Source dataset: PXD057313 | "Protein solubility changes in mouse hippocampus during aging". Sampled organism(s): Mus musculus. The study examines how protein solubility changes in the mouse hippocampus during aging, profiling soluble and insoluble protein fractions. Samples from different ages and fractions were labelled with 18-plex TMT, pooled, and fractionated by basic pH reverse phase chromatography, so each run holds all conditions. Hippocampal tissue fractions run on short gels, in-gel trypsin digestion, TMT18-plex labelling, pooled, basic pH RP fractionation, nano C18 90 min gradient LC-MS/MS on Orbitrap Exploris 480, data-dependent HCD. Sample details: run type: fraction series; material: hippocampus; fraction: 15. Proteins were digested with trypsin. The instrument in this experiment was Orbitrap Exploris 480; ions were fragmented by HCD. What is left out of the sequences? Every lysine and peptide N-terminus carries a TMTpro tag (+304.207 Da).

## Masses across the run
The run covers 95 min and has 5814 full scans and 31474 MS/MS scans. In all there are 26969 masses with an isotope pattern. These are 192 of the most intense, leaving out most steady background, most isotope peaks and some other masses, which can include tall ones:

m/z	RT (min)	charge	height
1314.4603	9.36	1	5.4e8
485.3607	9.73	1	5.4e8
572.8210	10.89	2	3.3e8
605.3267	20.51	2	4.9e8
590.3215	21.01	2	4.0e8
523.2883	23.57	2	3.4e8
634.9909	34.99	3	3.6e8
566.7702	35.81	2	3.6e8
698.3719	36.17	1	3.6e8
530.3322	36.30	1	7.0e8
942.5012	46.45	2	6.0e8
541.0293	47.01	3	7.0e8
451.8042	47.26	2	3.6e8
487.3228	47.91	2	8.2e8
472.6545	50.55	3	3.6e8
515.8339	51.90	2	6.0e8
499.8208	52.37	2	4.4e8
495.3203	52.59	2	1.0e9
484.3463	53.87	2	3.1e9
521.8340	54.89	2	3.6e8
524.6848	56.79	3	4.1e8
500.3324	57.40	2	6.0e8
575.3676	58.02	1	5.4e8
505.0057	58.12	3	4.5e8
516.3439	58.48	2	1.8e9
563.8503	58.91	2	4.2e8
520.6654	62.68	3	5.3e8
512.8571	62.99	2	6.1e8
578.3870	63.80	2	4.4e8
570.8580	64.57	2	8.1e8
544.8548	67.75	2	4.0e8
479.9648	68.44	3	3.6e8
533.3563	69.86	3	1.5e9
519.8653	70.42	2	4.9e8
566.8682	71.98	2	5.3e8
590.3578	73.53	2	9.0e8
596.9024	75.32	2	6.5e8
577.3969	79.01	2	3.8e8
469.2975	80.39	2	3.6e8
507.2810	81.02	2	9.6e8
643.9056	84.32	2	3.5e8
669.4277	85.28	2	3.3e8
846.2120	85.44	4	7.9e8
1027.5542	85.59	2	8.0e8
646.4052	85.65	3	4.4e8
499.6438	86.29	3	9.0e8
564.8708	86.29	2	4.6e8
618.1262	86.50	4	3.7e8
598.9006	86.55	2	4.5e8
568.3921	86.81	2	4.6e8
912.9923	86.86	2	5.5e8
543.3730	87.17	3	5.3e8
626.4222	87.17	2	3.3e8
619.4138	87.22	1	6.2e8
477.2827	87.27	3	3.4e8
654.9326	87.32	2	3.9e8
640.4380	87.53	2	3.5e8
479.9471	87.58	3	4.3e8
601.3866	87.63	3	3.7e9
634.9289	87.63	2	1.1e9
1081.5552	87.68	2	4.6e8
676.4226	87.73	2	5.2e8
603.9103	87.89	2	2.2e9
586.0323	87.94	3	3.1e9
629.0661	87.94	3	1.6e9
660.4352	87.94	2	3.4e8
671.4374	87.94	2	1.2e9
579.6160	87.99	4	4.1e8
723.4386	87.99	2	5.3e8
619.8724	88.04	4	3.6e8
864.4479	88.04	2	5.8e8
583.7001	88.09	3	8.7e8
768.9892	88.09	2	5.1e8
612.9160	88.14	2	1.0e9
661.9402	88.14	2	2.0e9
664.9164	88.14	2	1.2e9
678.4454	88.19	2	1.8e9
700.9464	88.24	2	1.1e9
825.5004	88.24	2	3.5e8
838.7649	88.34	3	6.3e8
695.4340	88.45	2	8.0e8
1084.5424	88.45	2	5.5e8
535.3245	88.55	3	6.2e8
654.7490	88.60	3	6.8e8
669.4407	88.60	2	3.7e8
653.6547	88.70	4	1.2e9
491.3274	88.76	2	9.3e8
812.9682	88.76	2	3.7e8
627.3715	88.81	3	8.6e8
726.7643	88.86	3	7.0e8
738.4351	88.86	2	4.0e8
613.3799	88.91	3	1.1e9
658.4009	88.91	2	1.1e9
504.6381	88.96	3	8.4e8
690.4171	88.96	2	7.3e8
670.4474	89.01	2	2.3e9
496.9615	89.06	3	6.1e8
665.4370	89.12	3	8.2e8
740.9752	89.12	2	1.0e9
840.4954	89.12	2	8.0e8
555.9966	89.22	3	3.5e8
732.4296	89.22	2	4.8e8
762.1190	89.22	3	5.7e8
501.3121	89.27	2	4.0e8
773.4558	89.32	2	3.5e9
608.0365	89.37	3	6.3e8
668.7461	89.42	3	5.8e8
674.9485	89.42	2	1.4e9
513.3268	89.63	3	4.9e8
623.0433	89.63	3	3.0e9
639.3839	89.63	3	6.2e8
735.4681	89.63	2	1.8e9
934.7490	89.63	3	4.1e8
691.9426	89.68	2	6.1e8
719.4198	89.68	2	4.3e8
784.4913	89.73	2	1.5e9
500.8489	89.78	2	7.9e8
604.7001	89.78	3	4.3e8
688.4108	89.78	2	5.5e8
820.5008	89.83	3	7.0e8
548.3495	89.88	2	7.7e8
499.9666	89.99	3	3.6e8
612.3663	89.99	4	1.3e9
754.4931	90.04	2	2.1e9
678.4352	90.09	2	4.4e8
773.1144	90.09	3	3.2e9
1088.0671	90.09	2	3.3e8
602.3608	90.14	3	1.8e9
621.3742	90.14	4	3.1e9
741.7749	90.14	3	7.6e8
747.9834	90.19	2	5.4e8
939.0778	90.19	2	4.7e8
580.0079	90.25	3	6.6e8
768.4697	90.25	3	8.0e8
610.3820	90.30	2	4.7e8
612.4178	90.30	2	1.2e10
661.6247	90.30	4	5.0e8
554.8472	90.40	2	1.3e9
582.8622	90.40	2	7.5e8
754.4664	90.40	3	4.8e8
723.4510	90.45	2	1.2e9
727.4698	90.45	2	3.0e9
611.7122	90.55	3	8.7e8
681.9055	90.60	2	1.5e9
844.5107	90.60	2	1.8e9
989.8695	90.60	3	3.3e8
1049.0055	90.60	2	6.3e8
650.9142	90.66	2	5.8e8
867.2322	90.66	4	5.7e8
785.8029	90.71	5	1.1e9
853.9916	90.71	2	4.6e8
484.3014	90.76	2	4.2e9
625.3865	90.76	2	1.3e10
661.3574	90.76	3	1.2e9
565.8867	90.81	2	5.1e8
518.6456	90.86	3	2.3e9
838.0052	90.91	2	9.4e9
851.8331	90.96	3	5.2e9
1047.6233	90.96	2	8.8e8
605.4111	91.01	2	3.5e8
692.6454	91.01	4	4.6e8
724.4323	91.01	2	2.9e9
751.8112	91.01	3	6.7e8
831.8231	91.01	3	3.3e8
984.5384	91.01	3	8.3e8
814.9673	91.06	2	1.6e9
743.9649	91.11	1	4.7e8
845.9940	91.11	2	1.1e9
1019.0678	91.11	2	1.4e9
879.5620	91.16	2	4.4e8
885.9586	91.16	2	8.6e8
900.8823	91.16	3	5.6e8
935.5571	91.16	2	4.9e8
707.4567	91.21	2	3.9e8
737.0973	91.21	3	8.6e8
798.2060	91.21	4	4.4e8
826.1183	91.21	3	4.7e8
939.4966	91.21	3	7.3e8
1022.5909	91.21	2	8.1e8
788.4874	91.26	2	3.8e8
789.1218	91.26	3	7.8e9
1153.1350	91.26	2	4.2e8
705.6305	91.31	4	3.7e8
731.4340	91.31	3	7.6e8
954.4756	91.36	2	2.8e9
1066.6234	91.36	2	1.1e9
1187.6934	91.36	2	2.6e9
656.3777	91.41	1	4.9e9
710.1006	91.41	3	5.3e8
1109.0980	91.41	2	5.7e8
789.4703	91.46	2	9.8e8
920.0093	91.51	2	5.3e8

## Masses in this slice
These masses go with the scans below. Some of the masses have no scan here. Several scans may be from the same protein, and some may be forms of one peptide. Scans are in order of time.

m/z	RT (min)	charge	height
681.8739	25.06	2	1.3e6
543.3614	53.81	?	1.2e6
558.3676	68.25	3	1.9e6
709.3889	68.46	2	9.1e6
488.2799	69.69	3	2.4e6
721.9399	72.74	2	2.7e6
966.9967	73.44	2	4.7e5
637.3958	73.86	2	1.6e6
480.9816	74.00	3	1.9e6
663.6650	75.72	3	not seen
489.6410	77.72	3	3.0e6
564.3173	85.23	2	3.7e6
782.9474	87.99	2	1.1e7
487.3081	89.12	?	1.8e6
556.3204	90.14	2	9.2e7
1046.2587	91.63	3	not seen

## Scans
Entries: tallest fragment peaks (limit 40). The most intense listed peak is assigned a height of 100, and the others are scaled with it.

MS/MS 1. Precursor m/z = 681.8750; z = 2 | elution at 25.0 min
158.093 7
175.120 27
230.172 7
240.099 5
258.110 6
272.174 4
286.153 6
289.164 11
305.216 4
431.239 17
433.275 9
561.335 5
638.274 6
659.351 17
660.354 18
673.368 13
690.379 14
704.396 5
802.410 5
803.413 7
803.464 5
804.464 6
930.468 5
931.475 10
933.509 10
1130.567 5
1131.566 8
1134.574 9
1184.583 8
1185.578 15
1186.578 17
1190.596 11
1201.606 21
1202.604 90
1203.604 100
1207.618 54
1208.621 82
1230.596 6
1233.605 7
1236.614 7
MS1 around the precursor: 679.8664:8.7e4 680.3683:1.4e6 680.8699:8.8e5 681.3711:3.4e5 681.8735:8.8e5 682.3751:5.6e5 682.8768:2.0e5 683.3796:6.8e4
Assigned peaks:
175.12: y1 +R
431.24: y3 +QQ
673.37: y5 +LE
802.41: y6 +E
930.47: y7 +Q
433.28: b1 +Q
561.34: b2 +Q
690.38: b3 +E
803.46: b4 +L
158.09: y1-NH3
286.15: y2-NH3
305.22: cleaved tag
Proposed sequence: QQELEQQR
Probability correct: 0.99
From: Histone deacetylase 5 (Hdac5, Q9Z2V6)

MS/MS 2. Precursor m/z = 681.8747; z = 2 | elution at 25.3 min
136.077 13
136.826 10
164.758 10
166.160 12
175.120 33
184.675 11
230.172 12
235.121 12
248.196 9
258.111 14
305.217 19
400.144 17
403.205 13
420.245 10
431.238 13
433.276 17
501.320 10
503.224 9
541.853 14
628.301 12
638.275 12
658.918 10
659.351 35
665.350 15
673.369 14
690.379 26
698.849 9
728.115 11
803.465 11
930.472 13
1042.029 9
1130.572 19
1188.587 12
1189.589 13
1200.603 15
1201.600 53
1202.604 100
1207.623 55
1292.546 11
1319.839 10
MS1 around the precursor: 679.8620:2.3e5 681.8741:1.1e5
Same precursor as scan 1 and at about the same time. Recurring here: that scan's b1, b3, b4, y1, y3, y5 and y7.
Assigned peaks:
175.12: y1 +R
431.24: y3 +QQ
673.37: y5 +LE
930.47: y7 +QE
433.28: b1 +Q
690.38: b3 +QE
803.47: b4 +L
305.22: cleaved tag
Proposed sequence: QQELEQQR
Probability correct: 0.95
From: Histone deacetylase 5 (Hdac5, Q9Z2V6)

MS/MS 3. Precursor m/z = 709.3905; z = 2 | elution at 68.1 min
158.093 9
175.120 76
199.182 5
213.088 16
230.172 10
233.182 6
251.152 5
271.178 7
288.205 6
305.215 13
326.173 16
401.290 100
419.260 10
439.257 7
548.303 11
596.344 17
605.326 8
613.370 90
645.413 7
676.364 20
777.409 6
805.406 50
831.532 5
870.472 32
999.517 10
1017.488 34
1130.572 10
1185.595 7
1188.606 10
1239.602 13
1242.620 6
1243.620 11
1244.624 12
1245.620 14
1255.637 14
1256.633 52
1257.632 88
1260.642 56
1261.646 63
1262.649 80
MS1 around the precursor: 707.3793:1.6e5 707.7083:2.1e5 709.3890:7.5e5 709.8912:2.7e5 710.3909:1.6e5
Assigned peaks:
175.12: y1 +R
288.21: y2 +I
401.29: y3 +L
613.37: y5 +PD
870.47: y8 +GAE
999.52: y9 +E
419.26: b1 +N
548.30: b2 +E
605.33: b3 +G
676.36: b4 +A
805.41: b5 +E
1017.49: b7 +PD
1130.57: b8 +L
158.09: y1-NH3
271.18: y2-NH3
596.34: y5-NH3
777.41: a5
213.09: int. PD
326.17: int. PDL
439.26: int. PDLI
305.22: cleaved tag
Proposed sequence: NEGAEPDLIR
Probability correct: 0.99
From: Syntaxin-8 (Stx8, O88983)

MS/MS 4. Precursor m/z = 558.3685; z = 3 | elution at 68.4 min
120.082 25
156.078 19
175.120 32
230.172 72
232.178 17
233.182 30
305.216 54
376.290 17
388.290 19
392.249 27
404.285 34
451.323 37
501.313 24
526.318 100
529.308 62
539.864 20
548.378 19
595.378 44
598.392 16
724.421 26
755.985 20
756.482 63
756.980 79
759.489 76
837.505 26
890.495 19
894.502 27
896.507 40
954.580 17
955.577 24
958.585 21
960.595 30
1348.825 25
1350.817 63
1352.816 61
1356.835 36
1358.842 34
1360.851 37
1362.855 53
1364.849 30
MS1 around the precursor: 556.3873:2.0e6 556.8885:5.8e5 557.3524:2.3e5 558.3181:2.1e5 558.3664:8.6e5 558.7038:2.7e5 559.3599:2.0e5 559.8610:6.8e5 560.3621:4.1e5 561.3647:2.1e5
Assigned peaks:
451.32: y1 +K
595.38: y3 +GS
724.42: y4 +E
837.51: y5 +L
404.29: b1 +V
539.86: b4++ +KLE
376.29: a1
305.22: cleaved tag
Proposed sequence: VKLEGSK
Probability correct: 0.90
From: Protein RCC2 (Rcc2, Q8BK67)

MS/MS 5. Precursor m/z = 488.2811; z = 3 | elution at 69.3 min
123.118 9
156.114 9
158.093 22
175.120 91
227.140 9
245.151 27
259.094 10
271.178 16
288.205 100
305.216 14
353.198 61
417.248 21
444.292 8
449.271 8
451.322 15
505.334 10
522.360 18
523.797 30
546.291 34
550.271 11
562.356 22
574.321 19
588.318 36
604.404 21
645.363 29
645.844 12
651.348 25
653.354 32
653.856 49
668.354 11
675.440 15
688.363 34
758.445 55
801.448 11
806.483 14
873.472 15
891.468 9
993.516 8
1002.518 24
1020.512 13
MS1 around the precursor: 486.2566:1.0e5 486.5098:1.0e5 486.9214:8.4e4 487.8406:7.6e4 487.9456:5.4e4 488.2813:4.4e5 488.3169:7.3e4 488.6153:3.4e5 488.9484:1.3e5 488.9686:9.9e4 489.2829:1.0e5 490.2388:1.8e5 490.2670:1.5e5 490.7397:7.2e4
Assigned peaks:
175.12: y1 +R
288.21: y2 +I
417.25: y3 +E
546.29: y4 +E
645.36: y5 +V
758.45: y6 +L
873.47: y7 +D
1002.52: y8 +E
353.20: b3++ +RED
523.80: b6++ +LVE
588.32: b7++ +E
158.09: y1-NH3
271.18: y2-NH3
688.36: b3-NH3
801.45: b4-NH3
259.09: int. EE
305.22: cleaved tag
Proposed sequence: REDLVEEIR
Probability correct: 0.99
From: Histidine--tRNA ligase, cytoplasmic (Hars1, Q61035)

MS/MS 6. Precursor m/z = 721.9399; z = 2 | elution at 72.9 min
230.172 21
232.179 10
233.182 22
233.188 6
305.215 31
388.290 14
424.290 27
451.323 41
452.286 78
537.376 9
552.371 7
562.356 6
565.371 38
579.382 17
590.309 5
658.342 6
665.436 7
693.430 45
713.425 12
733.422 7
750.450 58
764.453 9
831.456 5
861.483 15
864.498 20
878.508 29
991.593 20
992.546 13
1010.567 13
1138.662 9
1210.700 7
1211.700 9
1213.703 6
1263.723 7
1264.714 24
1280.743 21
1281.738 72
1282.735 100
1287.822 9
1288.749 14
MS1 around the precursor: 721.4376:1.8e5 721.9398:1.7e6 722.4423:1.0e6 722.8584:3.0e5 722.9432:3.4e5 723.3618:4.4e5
Assigned peaks:
451.32: y1 +K
579.38: y2 +Q
878.51: y5 +QGN
991.59: y6 +I
452.29: b1 +F
565.37: b2 +I
693.43: b3 +Q
750.45: b4 +G
864.50: b5 +N
992.55: b6 +Q
562.36: y2-NH3
861.48: y5-NH3
733.42: b4-NH3
424.29: a1
537.38: a2
665.44: a3
713.43: precursor-NH3++
305.22: cleaved tag
Proposed sequence: FIQGNQK
Probability correct: 0.99
From: Unconventional myosin-Ib (Myo1b, P46735)

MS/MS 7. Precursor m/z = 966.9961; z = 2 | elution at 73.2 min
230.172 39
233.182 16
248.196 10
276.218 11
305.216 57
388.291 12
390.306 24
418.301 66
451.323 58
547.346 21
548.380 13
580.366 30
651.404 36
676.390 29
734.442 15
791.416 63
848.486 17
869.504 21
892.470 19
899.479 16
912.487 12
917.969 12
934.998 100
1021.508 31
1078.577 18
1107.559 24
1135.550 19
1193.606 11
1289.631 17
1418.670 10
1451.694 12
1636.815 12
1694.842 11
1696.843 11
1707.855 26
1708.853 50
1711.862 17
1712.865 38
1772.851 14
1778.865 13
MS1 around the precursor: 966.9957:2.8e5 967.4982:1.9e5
Assigned peaks:
451.32: y1 +K
580.37: y2 +E
651.40: y3 +A
912.49: y5 +NM[Oxidation]
418.30: b1 +I
547.35: b2 +E
676.39: b3 +E
791.42: b4 +D
892.47: b5 +T
1021.51: b6 +E
1135.55: b7 +N
734.44: y4-CH4SO
848.49: y5-CH4SO
1078.58: y7-CH4SO
1193.61: y8-CH4SO
1451.69: y10-CH4SO
1289.63: b9-CH4SO
1418.67: b10-CH4SO
390.31: a1
1107.56: a7
935.00: precursor-CH4SO++
305.22: cleaved tag
Proposed sequence: IEEDTENM[Oxidation]AEK
Probability correct: 0.99
From: Vacuolar protein sorting-associated protein 37B (Vps37b, Q8R0J7)

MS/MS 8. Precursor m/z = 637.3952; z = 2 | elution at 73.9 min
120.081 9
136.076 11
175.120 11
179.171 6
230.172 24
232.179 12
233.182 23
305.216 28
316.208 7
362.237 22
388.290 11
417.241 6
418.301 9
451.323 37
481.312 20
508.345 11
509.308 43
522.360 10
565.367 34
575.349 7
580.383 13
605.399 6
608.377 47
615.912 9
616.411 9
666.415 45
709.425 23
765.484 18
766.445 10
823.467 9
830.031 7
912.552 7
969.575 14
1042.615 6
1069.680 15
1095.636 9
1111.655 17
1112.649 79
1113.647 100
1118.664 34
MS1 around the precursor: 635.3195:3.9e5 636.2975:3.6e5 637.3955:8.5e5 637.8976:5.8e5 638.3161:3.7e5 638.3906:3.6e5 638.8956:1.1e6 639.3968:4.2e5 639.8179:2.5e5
Assigned peaks:
451.32: y1 +K
508.35: y2 +G
565.37: y3 +G
666.42: y4 +T
765.48: y5 +V
912.55: y6 +F
362.24: b1 +G
509.31: b2 +F
608.38: b3 +V
709.43: b4 +T
766.45: b5 +G
823.47: b6 +G
481.31: a2
580.38: a3
120.08: F immonium
305.22: cleaved tag
Proposed sequence: GFVTGGK
Probability correct: 0.99
From: Echinoderm microtubule-associated protein-like 5 (Eml5, Q8BQM8) (or a close relative)

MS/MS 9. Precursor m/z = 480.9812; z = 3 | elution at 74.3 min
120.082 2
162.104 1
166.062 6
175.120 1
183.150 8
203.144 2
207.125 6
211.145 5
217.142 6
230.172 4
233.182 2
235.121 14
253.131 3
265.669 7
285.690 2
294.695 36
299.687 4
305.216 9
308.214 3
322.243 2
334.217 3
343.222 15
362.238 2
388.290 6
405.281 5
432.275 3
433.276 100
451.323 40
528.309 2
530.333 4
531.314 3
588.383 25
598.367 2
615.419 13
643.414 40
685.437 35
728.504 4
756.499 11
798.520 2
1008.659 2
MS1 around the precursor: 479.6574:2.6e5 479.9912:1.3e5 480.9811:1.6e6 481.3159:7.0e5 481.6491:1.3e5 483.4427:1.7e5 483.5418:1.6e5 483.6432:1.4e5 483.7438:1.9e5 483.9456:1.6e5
Assigned peaks:
451.32: y1 +K
588.38: y2 +H
294.70: y2++
685.44: y3 +P
343.22: y3++
798.52: y4 +L
1008.66: y6 +PL
433.28: b1 +Q
530.33: b2 +P
643.41: b3 +L
756.50: b4 +L
405.28: a1
615.42: a3
728.50: a4
183.15: int. PL-CO
207.13: int. PH-CO
211.15: int. PL
235.12: int. PH
305.22: cleaved tag
Proposed sequence: QPLLPHK
Probability correct: 0.99
From: Solute carrier family 22 member 23 (Slc22a23, Q3UHH2)

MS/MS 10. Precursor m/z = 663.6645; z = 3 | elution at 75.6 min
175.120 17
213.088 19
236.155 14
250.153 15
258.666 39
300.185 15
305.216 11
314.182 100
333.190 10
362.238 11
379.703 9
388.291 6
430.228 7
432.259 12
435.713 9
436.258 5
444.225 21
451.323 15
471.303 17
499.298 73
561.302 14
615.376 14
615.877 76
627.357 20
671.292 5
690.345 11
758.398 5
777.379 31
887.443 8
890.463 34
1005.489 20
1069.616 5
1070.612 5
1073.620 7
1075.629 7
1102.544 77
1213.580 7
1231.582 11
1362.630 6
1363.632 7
Assigned peaks:
175.12: y1 +R
333.19: y3 +SA
432.26: y4 +V
561.30: y5 +E
690.35: y6 +E
777.38: y7 +S
890.46: y8 +L
1005.49: y9 +D
1102.54: y10 +P
1231.58: y11 +E
1362.63: y12 +M
362.24: b1 +G
499.30: b2 +H
250.15: b2++
627.36: b3 +Q
314.18: b3++
758.40: b4 +M
379.70: b4++
887.44: b5 +E
444.23: b5++
1213.58: y11-H2O
435.71: b5-NH3++
471.30: a2
213.09: int. PD
671.29: int. PDLSEE
305.22: cleaved tag
1363.63: y12 iso1
Proposed sequence: GHQMEPDLSEEVSAR
Probability correct: 0.99
From: Sentrin-specific protease 2 (Senp2, Q91ZX6)

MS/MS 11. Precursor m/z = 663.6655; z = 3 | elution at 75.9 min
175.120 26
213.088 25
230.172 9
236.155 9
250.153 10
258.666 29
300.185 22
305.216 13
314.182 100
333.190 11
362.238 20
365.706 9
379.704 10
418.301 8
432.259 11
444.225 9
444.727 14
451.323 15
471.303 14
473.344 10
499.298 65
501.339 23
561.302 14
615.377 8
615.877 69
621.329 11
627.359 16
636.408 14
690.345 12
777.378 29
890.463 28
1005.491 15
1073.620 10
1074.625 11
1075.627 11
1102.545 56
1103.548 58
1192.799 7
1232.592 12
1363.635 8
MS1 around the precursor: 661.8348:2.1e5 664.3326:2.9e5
Same precursor as scan 10 and at about the same time. Recurring here: scan 10's y3, y4, y5, y6, y7, y8, y9 and y10.
Assigned peaks:
175.12: y1 +R
333.19: y3 +SA
432.26: y4 +V
561.30: y5 +E
690.35: y6 +E
777.38: y7 +S
890.46: y8 +L
1005.49: y9 +D
1102.55: y10 +P
362.24: b1 +G
499.30: b2 +H
250.15: b2++
627.36: b3 +Q
314.18: b3++
379.70: b4++ +M
444.23: b5++ +E
471.30: a2
213.09: int. PD
305.22: cleaved tag
1103.55: y10 iso1
Proposed sequence: GHQMEPDLSEEVSAR
Probability correct: 0.99
From: Sentrin-specific protease 2 (Senp2, Q91ZX6)

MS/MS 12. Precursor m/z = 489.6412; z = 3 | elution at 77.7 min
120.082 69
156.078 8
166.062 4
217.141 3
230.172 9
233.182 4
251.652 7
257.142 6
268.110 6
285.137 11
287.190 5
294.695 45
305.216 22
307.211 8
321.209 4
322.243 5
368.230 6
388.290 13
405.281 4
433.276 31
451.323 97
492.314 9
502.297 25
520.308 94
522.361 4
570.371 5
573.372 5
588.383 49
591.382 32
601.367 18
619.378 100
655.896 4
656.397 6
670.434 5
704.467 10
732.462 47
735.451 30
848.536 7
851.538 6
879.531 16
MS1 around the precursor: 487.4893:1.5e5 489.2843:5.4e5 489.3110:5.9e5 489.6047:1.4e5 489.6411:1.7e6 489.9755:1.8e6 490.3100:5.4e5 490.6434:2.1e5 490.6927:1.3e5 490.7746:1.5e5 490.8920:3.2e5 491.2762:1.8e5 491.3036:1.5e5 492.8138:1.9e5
Assigned peaks:
451.32: y1 +K
588.38: y2 +H
294.70: y2++
735.45: y3 +F
368.23: y3++
848.54: y4 +I
433.28: b1 +Q
520.31: b2 +S
619.38: b3 +V
732.46: b4 +I
879.53: b5 +F
570.37: y2-H2O
502.30: b2-H2O
601.37: b3-H2O
405.28: a1
492.31: a2
591.38: a3
704.47: a4
851.54: a5
257.14: int. FH-CO
285.14: int. FH
120.08: F immonium
305.22: cleaved tag
Proposed sequence: QSVIFHK
Probability correct: 0.99
From: Muscarinic acetylcholine receptor M3 (Chrm3, Q9ERZ3)

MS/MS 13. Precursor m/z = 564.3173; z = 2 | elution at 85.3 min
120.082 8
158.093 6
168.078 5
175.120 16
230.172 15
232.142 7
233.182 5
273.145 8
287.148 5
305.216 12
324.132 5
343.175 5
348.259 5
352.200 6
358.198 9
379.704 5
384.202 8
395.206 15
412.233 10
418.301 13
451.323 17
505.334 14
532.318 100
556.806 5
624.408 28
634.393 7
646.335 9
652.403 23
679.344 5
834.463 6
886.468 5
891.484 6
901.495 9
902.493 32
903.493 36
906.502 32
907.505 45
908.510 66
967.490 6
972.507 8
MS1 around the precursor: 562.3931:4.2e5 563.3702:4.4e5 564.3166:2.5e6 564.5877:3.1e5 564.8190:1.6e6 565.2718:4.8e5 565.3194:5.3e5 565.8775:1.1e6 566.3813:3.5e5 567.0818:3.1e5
Assigned peaks:
175.12: y1 +R
232.14: y2 +G
418.30: b1 +L
505.33: b2 +S
652.40: b3 +F
158.09: y1-NH3
412.23: y4-CH4SO
646.34: y6-CH4SO
634.39: b3-H2O
624.41: a3
532.32: precursor-CH4SO++
120.08: F immonium
305.22: cleaved tag
Proposed sequence: LSFPM[Oxidation]GR
Probability correct: 0.98
From: Synaptojanin-1 (Synj1, Q8CHC4)

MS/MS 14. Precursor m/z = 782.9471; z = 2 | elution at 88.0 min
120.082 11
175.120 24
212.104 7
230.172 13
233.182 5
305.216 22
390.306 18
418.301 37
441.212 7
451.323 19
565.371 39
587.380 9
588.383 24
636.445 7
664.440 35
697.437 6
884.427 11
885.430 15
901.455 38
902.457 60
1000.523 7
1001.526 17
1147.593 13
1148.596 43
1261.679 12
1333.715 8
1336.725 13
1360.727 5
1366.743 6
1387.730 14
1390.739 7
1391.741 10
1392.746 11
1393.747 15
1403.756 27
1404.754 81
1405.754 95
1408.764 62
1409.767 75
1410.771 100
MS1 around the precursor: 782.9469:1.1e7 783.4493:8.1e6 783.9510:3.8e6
Assigned peaks:
175.12: y1 +R
901.46: y8
1000.52: y9 +V
1147.59: y10 +F
418.30: b1 +L
565.37: b2 +F
664.44: b3 +V
884.43: y8-NH3
390.31: a1
636.45: a3
441.21: int. PNTQ
120.08: F immonium
305.22: cleaved tag
Proposed sequence: LFVPNTQTGQR
Probability correct: 0.90
From: Inositol polyphosphate 5-phosphatase OCRL (Ocrl, Q6NVF0)

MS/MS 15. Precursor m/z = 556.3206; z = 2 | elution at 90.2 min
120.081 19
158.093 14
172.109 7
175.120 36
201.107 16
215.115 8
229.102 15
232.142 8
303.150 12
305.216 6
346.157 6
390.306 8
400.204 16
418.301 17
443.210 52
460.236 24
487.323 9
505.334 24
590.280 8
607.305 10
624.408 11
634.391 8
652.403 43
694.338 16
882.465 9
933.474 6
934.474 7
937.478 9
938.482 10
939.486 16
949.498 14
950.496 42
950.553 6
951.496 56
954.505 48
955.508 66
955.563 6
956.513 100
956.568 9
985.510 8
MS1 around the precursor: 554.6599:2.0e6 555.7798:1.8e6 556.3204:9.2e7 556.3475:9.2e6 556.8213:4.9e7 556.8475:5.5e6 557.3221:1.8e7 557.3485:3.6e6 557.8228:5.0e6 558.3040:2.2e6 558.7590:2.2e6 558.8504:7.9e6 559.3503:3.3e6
Relative to scan 13, this peptide measures about 15.99 Da lighter. Shared peaks include scan 13's b1, b2, b3, y1 and y2.
Assigned peaks:
175.12: y1 +R
232.14: y2 +G
460.24: y4 +PM
607.31: y5 +F
694.34: y6 +S
418.30: b1 +L
505.33: b2 +S
652.40: b3 +F
158.09: y1-NH3
215.12: y2-NH3
346.16: y3-NH3
443.21: y4-NH3
590.28: y5-NH3
487.32: b2-H2O
634.39: b3-H2O
390.31: a1
624.41: a3
120.08: F immonium
305.22: cleaved tag
Proposed sequence: LSFPMGR
Probability correct: 0.99
From: Synaptojanin-1 (Synj1, Q8CHC4)

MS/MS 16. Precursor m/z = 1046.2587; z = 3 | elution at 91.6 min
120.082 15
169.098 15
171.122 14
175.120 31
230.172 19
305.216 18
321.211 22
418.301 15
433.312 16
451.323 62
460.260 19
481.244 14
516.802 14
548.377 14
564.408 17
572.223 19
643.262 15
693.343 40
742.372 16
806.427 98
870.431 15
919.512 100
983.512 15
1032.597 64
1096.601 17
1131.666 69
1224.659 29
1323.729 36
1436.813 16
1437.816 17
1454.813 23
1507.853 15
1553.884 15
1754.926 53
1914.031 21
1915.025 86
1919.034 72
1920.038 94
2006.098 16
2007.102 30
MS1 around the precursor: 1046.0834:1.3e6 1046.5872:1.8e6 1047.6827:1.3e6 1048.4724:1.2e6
Assigned peaks:
175.12: y1 +R
742.37: y6
870.43: y7 +Q
983.51: y8 +L
1096.60: y9 +L
1224.66: y10 +Q
1323.73: y11 +V
1436.81: y12 +I
1507.85: y13 +A
2006.10: y18
693.34: b4
806.43: b5 +I
919.51: b6 +I
1032.60: b7 +I
1131.67: b8 +V
169.10: int. PA
305.22: cleaved tag
1437.82: y12 iso1
2007.10: y18 iso1
Proposed sequence: EDGSIIIVPATQTAIVQLLQGEHMLR
Probability correct: 0.99
From: WD repeat-containing protein 7 (Wdr7, Q920I9)

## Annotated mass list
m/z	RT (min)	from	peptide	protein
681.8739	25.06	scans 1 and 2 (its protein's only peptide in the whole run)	QQELEQQR	Hdac5 (rests on one peptide)
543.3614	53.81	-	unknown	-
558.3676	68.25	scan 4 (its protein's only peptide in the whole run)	VKLEGSK	Rcc2 (rests on one peptide)
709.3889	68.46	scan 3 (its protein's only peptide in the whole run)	NEGAEPDLIR	Stx8 (rests on one peptide)
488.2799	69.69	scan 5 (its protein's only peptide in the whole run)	REDLVEEIR	Hars1 (rests on one peptide)
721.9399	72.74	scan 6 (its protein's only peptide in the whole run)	FIQGNQK	Myo1b (rests on one peptide)
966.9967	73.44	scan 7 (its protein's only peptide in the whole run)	IEEDTENM[Oxidation]AEK	Vps37b (rests on one peptide)
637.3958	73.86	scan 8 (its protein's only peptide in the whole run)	GFVTGGK	Eml5 (or a close relative) (rests on one peptide)
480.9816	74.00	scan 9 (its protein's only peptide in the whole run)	QPLLPHK	Slc22a23 (rests on one peptide)
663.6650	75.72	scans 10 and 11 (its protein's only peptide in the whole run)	GHQMEPDLSEEVSAR	Senp2 (rests on one peptide)
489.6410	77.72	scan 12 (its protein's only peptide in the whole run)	QSVIFHK	Chrm3 (rests on one peptide)
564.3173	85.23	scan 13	LSFPM[Oxidation]GR	Synj1
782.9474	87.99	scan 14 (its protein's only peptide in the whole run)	LFVPNTQTGQR	Ocrl (rests on one peptide)
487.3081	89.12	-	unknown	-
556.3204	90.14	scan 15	LSFPMGR	Synj1
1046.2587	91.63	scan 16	EDGSIIIVPATQTAIVQLLQGEHMLR	Wdr7